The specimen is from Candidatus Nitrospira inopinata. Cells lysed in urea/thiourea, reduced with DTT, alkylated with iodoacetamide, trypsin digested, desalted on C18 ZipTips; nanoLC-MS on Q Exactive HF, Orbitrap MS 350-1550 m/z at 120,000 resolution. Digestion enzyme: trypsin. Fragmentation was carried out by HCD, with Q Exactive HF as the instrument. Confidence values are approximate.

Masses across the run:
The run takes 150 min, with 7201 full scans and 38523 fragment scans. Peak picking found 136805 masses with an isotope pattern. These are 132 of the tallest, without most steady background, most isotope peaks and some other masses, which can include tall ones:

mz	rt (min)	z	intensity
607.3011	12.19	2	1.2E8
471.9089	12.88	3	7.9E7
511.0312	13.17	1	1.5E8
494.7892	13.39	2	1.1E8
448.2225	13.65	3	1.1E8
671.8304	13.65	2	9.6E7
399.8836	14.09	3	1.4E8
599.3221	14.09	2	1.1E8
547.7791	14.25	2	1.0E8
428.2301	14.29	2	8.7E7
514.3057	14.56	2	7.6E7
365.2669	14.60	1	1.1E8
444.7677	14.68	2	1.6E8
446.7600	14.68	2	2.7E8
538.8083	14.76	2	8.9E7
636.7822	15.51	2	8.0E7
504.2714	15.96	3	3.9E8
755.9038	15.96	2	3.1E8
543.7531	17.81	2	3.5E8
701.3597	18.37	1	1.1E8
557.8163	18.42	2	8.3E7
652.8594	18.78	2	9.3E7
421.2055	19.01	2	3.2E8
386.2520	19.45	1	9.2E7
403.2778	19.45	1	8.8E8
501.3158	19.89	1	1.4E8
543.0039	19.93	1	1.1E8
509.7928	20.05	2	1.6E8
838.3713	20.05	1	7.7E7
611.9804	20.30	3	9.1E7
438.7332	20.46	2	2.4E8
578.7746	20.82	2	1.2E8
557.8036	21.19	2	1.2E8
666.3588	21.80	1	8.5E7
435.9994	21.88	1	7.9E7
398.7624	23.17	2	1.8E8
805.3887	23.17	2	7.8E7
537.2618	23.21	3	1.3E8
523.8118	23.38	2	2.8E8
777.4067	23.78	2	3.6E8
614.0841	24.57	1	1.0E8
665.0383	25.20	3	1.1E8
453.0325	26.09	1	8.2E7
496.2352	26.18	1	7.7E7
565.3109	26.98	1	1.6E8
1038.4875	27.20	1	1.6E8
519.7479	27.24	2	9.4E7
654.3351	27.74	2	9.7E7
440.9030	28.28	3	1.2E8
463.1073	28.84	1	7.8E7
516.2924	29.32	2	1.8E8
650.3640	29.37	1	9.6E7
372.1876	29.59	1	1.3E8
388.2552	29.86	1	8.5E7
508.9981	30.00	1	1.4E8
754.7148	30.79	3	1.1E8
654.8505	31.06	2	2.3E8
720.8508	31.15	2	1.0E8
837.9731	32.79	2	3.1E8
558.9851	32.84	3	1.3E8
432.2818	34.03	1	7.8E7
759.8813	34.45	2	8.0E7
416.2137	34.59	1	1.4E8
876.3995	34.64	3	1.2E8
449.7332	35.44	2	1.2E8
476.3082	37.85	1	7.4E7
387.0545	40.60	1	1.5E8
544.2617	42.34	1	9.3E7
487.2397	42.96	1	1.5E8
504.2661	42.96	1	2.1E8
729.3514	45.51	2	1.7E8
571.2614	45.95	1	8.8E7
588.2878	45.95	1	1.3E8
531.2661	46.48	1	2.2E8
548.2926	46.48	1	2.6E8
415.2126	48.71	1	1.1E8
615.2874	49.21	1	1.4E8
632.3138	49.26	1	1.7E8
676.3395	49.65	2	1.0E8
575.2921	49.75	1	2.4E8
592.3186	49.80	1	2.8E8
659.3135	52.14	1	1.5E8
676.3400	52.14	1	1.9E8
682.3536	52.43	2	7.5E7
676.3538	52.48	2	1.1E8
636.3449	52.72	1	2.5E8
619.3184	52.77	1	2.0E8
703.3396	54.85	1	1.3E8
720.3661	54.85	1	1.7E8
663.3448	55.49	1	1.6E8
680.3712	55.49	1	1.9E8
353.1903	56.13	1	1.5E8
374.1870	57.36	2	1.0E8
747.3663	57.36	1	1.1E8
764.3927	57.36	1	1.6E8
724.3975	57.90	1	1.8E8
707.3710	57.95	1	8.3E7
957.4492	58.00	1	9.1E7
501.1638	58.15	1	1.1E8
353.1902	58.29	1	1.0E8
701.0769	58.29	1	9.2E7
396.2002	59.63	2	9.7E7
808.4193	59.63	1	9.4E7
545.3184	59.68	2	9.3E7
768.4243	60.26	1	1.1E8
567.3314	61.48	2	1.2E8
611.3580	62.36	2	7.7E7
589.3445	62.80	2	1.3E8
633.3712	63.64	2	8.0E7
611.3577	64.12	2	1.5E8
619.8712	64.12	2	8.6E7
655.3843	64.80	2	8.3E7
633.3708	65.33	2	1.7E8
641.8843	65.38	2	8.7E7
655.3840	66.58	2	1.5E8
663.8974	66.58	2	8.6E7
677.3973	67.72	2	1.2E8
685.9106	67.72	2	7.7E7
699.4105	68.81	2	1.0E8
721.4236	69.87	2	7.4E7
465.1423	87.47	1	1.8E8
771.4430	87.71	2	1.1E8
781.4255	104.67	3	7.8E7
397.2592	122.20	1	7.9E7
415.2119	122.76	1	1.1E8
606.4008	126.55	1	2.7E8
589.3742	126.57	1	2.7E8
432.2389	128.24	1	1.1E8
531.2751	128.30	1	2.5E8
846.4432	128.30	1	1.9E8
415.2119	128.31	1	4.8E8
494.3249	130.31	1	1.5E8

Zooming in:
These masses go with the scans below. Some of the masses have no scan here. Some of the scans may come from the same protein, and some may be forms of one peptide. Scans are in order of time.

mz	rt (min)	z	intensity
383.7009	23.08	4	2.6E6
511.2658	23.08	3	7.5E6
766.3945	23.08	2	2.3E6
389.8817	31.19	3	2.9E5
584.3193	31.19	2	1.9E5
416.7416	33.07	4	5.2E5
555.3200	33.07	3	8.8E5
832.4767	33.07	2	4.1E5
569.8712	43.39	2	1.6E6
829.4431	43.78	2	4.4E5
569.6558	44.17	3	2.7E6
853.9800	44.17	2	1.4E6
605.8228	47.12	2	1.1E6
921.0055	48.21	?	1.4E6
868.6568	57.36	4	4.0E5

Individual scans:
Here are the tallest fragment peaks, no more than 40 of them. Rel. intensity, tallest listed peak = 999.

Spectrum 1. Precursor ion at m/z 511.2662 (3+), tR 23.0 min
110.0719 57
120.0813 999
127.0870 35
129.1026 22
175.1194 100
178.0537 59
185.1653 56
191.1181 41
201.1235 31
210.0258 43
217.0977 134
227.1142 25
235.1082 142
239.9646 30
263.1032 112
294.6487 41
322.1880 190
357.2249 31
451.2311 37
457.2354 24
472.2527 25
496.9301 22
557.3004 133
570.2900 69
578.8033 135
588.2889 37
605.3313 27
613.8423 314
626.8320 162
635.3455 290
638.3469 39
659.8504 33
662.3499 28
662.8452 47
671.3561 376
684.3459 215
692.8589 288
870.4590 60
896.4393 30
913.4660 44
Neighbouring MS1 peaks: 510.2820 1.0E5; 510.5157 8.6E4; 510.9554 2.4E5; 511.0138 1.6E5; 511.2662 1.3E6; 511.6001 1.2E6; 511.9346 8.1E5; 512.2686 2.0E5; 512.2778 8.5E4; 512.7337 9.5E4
Leading candidate: FDLSRPGK[Carbamyl]HEFR
Conf.: good
Explained peaks:
y_1	175.1194
y_2	322.1880
y_3	451.2311
y_4	588.2889
y_4++	294.6487
y_7	913.4660
y_7++	457.2354
y_9++	578.8033
y_10++	635.3455
y_11++	692.8589
b_2	263.1032
y_7-NH3	896.4393
y_9-NH3++	570.2900
y_10-NH3++	626.8320
y_11-NH3++	684.3459
a_2	235.1082
internal LS	201.1235
internal LSR	357.2249
internal DLSR	472.2527
H immonium	110.0719
F immonium	120.0813

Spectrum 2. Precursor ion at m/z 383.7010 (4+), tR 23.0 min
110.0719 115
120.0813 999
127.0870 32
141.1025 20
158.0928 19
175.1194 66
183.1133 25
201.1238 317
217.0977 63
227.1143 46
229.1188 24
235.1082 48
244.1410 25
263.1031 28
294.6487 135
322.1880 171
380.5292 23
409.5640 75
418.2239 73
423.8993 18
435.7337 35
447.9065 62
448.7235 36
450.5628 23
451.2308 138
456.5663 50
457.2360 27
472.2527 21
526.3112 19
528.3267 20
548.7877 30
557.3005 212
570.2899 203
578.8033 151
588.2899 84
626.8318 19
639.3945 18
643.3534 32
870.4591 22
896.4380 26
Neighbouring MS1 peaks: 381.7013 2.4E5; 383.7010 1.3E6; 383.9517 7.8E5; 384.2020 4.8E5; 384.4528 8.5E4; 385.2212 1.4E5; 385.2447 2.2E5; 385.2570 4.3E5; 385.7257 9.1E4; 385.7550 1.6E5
Leading candidate: FDLSRPGK[Carbamyl]HEFR
Conf.: tentative
Alternative assignments: [Carbamyl]-FDLSRPGKHEFR (speculative)
Localization is not certain.
Explained peaks, taking the likeliest candidate:
y_1	175.1194
y_2	322.1880
y_3	451.2308
y_4	588.2899
y_4++	294.6487
y_7++	457.2360
y_9++	578.8033
y_10+++	423.8993
b_2	263.1031
y_1-NH3	158.0928
y_7-NH3	896.4380
y_7-NH3++	448.7235
y_9-NH3++	570.2899
y_10-NH3++	626.8318
a_2	235.1082
internal LS-H2O	183.1133
internal LS	201.1238
internal DL	229.1188
internal SR	244.1410
internal DLSR	472.2527
H immonium	110.0719
F immonium	120.0813

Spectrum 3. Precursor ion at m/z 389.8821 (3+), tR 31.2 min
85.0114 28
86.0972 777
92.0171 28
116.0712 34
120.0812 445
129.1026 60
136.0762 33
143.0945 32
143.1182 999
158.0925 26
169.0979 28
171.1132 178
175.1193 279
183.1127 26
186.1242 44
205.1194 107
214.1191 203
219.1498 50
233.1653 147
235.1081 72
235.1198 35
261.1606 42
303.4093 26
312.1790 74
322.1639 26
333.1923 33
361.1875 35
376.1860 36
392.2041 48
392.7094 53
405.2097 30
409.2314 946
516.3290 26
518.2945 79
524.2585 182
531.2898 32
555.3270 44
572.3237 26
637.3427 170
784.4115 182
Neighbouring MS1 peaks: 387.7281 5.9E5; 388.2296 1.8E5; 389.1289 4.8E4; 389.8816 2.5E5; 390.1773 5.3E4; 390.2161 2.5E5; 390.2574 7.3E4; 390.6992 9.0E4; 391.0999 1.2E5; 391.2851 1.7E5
Leading candidate: GLGGVFLDPHR
Conf.: firm
Explained peaks:
y_1	175.1193
y_2	312.1790
y_3	409.2314
y_3++	205.1194
y_4	524.2585
y_5	637.3427
y_6	784.4115
y_6++	392.7094
b_2	171.1132
b_6	531.2898
y_1-NH3	158.0925
y_3-NH3	392.2041
a_2	143.1182
internal GGV	214.1191
internal FL-CO	233.1653
internal PH	235.1198
internal FL	261.1606
internal GGVF	361.1875
internal FLD	376.1860
L/I immonium	86.0972
F immonium	120.0812

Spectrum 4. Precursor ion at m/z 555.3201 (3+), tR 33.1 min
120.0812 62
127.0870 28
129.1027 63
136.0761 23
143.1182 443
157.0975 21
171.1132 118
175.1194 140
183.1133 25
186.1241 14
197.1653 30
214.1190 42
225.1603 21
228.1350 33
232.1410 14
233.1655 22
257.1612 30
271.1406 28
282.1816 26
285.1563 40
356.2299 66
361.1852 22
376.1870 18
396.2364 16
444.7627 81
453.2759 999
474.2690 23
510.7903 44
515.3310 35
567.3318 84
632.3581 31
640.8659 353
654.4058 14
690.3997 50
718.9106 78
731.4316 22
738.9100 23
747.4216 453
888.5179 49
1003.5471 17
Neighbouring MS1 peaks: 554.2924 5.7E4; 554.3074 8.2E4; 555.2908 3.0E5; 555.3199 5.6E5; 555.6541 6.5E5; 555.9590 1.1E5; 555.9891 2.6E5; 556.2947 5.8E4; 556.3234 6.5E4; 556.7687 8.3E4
Relative to scan 3, the neutral mass is about 496.31 Da heavier. Recurring here: that scan's b_2 and y_1. Moved by the same mass, divided by the ion's charge: scan 3's y_3++ to 453.2759 (y_8++ here), y_6++ to 640.8659 (y_11++ here).
Leading candidate: GLGGVFLDPHRGAIVR
Conf.: firm
Explained peaks:
y_1	175.1194
y_5	515.3310
y_8++	453.2759
y_9++	510.7903
y_10++	567.3318
y_11++	640.8659
y_12++	690.3997
y_13++	718.9106
y_14++	747.4216
b_2	171.1132
b_3	228.1350
b_4	285.1563
y_2-NH3	257.1612
y_6-NH3	654.4058
y_7-NH3++	396.2364
y_8-NH3	888.5179
y_8-NH3++	444.7627
y_9-NH3	1003.5471
y_11-NH3++	632.3581
y_14-NH3++	738.9100
a_2	143.1182
internal GV-CO	129.1027
internal GV	157.0975
internal GGV	214.1190
internal GGVF	361.1852
internal FLD	376.1870
F immonium	120.0812

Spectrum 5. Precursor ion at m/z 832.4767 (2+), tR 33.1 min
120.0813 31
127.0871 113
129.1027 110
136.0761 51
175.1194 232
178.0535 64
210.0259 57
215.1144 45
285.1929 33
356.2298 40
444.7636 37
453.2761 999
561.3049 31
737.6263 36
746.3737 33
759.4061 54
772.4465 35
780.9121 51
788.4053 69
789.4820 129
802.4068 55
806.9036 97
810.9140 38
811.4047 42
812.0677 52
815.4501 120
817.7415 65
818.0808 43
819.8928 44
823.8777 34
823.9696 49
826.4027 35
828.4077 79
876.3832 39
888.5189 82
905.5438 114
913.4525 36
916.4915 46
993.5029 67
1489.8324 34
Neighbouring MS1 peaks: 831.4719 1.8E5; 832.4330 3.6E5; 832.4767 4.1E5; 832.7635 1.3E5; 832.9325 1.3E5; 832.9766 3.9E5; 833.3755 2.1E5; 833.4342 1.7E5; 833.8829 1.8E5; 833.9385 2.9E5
Relative to scan 3, this peptide measures about 496.31 Da heavier. Recurring here: scan 3's y_1. Shifted by that mass, divided by the ion's charge: that scan's y_3 to 905.5438 (y_8 here), y_3++ to 453.2761 (y_8++ here).
Leading candidate: GLGGVFLDPHRGAIVR
Conf.: tentative
Explained peaks:
y_1	175.1194
y_8	905.5438
y_8++	453.2761
b_8	759.4061
b_15	1489.8324
y_8-NH3	888.5189
y_8-NH3++	444.7636
precursor-NH3++	823.9696
F immonium	120.0813

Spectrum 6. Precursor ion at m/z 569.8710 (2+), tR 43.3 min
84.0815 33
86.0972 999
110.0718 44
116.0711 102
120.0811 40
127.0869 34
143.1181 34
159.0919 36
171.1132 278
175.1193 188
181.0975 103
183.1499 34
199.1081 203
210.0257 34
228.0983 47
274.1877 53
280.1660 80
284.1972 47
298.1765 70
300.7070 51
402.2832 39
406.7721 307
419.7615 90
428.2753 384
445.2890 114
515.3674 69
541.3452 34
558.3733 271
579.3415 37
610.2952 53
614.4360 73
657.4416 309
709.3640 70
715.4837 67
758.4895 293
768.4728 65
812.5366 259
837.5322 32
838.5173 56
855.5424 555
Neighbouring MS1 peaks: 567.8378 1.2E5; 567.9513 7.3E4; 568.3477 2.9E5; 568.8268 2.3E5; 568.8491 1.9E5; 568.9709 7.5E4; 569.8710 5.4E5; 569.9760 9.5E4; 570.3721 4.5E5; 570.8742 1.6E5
Leading candidate: LGLPTVIK[Carbamyl]VR
Conf.: good
Explained peaks:
y_1	175.1193
y_2	274.1877
y_3	445.2890
y_4	558.3733
y_5	657.4416
y_6	758.4895
y_7	855.5424
y_7++	428.2753
b_2	171.1132
b_3	284.1972
y_4-NH3	541.3452
y_7-H2O	837.5322
y_7-NH3	838.5173
y_7-NH3++	419.7615
a_2	143.1181
internal PT-H2O	181.0975
internal PT	199.1081
internal PTV-H2O	280.1660
internal PTV	298.1765
L/I immonium	86.0972

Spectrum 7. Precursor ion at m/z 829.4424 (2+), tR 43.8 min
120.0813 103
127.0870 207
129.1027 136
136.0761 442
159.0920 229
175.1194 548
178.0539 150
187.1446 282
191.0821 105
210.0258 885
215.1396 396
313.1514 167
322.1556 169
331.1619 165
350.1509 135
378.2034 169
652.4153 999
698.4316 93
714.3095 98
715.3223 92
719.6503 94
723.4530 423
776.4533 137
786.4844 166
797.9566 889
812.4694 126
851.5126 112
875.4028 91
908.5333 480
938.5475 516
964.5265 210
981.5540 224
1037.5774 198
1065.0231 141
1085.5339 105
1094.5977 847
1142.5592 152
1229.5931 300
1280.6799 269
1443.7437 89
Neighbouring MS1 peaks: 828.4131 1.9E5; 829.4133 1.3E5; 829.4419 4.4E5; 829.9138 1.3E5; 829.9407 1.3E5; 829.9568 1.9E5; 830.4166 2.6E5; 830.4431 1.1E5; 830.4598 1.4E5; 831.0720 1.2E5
Leading candidate: TLYWGEGQAPPAIVR
Conf.: firm
Explained peaks:
y_1	175.1194
y_6	652.4153
y_7	723.4530
y_8	851.5126
y_9	908.5333
y_10	1037.5774
y_11	1094.5977
y_12	1280.6799
y_13	1443.7437
b_2	215.1396
b_3	378.2034
a_2	187.1446
internal YW-CO	322.1556
internal YW	350.1509
Y immonium	136.0761
W immonium	159.0920

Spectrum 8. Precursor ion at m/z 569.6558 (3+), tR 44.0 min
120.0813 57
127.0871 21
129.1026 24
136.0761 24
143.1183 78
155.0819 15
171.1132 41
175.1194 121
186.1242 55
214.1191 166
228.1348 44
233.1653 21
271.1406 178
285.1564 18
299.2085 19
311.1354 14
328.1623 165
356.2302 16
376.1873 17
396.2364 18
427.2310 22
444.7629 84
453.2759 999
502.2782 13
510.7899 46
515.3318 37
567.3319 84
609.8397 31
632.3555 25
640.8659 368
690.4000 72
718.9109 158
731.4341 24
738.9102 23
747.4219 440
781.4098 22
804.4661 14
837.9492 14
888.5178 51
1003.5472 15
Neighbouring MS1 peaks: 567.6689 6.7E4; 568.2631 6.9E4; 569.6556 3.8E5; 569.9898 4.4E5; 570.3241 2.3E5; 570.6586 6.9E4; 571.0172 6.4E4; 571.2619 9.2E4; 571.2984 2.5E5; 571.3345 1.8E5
Relative to scan 4, this peptide measures about 43.01 Da heavier. The peaks in common include scan 4's y_5, y_8++, y_9++, y_10++, y_11++, y_12++, y_13++ and y_14++. Moved by the same mass: scan 4's b_2 to 214.1191, b_3 to 271.1406, b_4 to 328.1623.
Leading candidate: [Carbamyl]-GLGGVFLDPHRGAIVR
Conf.: fair
Explained peaks:
y_1	175.1194
y_5	515.3318
y_8++	453.2759
y_9++	510.7899
y_10++	567.3319
y_11++	640.8659
y_12++	690.4000
y_13++	718.9109
y_14++	747.4219
b_2	214.1191
b_3	271.1406
b_4	328.1623
b_5	427.2310
y_7-NH3++	396.2364
y_8-NH3	888.5178
y_8-NH3++	444.7629
y_9-NH3	1003.5472
y_9-NH3++	502.2782
y_11-NH3++	632.3555
y_14-NH3++	738.9102
a_2	186.1242
internal LG-CO	143.1183
internal LG	171.1132
internal LGG	228.1348
internal FLD	376.1873
F immonium	120.0813

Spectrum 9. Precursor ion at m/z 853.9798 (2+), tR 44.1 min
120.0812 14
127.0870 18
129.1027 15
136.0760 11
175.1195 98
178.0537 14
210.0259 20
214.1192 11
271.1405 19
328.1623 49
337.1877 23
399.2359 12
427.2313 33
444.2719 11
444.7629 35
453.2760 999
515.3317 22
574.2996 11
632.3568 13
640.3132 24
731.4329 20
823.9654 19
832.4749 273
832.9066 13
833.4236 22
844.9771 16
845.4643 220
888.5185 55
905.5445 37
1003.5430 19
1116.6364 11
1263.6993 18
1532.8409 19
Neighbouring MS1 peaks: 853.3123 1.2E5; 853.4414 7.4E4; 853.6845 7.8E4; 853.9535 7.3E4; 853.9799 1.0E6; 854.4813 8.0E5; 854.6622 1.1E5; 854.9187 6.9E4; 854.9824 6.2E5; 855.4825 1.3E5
Against scan 4, this peptide measures about 43.01 Da heavier. The peaks in common include scan 4's y_1, y_5 and y_8++. Shifted by that mass: that scan's b_2 to 214.1192, b_3 to 271.1405, b_4 to 328.1623.
Leading candidate: [Carbamyl]-GLGGVFLDPHRGAIVR
Conf.: good
Explained peaks:
y_1	175.1195
y_5	515.3317
y_8	905.5445
y_8++	453.2760
b_2	214.1192
b_3	271.1405
b_4	328.1623
b_5	427.2313
b_6	574.2996
b_15	1532.8409
y_8-NH3	888.5185
y_8-NH3++	444.7629
y_9-NH3	1003.5430
y_10-NH3	1116.6364
y_11-NH3	1263.6993
y_11-NH3++	632.3568
a_5	399.2359
precursor-H2O++	844.9771
precursor-NH3++	845.4643
F immonium	120.0812

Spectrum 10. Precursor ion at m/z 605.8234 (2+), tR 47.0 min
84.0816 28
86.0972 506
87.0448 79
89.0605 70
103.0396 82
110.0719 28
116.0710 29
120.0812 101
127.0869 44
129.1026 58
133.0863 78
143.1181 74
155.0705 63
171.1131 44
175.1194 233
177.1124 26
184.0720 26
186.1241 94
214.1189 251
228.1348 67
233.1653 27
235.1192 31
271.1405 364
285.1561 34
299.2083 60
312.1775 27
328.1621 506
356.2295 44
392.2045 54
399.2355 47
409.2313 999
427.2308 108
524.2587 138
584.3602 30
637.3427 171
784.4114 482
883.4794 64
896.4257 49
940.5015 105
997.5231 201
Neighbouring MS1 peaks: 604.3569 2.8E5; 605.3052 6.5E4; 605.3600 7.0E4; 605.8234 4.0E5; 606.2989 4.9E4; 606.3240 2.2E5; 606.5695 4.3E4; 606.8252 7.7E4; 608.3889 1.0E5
Compared with scan 3, the neutral mass is about 43.01 Da heavier. The peaks in common include that scan's y_1, y_2, y_3, y_4, y_5 and y_6. Shifted by that mass: scan 3's b_2 to 214.1189.
Leading candidate: [Carbamyl]-GLGGVFLDPHR
Conf.: good
Explained peaks:
y_1	175.1194
y_2	312.1775
y_3	409.2313
y_4	524.2587
y_5	637.3427
y_6	784.4114
y_7	883.4794
y_8	940.5015
y_9	997.5231
b_2	214.1189
b_3	271.1405
b_4	328.1621
b_5	427.2308
y_3-NH3	392.2045
a_2	186.1241
a_5	399.2355
internal LG-CO	143.1181
internal LG	171.1131
internal LGG	228.1348
internal PH	235.1192
L/I immonium	86.0972
H immonium	110.0719
F immonium	120.0812

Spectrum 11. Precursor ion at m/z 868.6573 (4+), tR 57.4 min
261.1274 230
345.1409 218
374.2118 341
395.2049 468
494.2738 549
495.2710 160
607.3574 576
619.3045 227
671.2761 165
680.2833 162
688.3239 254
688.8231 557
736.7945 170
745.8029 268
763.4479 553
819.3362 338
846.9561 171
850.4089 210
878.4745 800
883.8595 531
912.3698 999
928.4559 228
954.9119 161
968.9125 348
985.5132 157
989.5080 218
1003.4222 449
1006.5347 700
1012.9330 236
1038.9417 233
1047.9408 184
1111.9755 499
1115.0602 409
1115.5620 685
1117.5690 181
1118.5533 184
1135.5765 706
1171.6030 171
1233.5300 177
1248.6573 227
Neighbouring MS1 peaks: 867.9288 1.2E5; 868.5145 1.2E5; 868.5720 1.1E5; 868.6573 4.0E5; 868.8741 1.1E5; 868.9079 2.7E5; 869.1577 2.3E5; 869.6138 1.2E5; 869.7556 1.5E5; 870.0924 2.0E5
Leading candidate: NEDAERHDFGSTMFEGLSAQIEQN[Deamidated]GVIVYGR as its M+1 isotope
Conf.: good
Explained peaks:
y_3	395.2049
y_4	494.2738
y_5	607.3574
y_7	763.4479
y_8	878.4745
y_9	1006.5347
y_10	1135.5765
y_11	1248.6573
b_12++	680.2833
b_13++	745.8029
b_14++	819.3362
b_15++	883.8595
b_16++	912.3698
b_17++	968.9125
b_19++	1047.9408
b_20++	1111.9755
y_9-NH3	989.5080
y_10-H2O	1117.5690
y_10-NH3	1118.5533
b_12-H2O++	671.2761
b_13-H2O++	736.7945
b_18-H2O++	1003.4222
b_19-H2O++	1038.9417

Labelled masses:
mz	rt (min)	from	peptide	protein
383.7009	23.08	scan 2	FDLSRPGK[Carbamyl]HEFR (only a guess)	Putative Blue copper protein (A0A0S4KQS4), if the peptide is right
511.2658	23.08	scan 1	FDLSRPGK[Carbamyl]HEFR	Putative Blue copper protein (A0A0S4KQS4)
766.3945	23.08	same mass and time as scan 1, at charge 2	FDLSRPGK[Carbamyl]HEFR	Putative Blue copper protein (A0A0S4KQS4)
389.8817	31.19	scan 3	GLGGVFLDPHR	Putative Blue copper protein (A0A0S4KQS4)
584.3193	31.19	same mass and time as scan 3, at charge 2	GLGGVFLDPHR	Putative Blue copper protein (A0A0S4KQS4)
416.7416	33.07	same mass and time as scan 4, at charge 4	GLGGVFLDPHRGAIVR	Putative Blue copper protein (A0A0S4KQS4)
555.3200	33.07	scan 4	GLGGVFLDPHRGAIVR	Putative Blue copper protein (A0A0S4KQS4)
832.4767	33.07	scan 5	GLGGVFLDPHRGAIVR (uncertain)	Putative Blue copper protein (A0A0S4KQS4), if the peptide is right
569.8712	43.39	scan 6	LGLPTVIK[Carbamyl]VR	Putative Blue copper protein (A0A0S4KQS4)
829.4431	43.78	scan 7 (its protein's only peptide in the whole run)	TLYWGEGQAPPAIVR	Small-conductance mechanosensitive channel (A0A0S4KR49) (rests on one peptide)
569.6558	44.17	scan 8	[Carbamyl]-GLGGVFLDPHRGAIVR (uncertain)	Putative Blue copper protein (A0A0S4KQS4), if the peptide is right
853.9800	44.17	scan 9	[Carbamyl]-GLGGVFLDPHRGAIVR	Putative Blue copper protein (A0A0S4KQS4)
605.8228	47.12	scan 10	[Carbamyl]-GLGGVFLDPHR	Putative Blue copper protein (A0A0S4KQS4)
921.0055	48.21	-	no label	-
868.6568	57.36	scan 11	NEDAERHDFGSTMFEGLSAQIEQN[Deamidated]GVIVYGR as its M+1 isotope	Putative Blue copper protein (A0A0S4KQS4)

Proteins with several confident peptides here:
- Scans 1, 3, 4, 6, 9, 10 and 11: 5 peptides of Putative Blue copper protein (NITINOP_0542, A0A0S4KQS4, Candidatus Nitrospira). These scans cover residues 64-132 of its 151 residues. Scans 2, 5 and 8 may belong here too.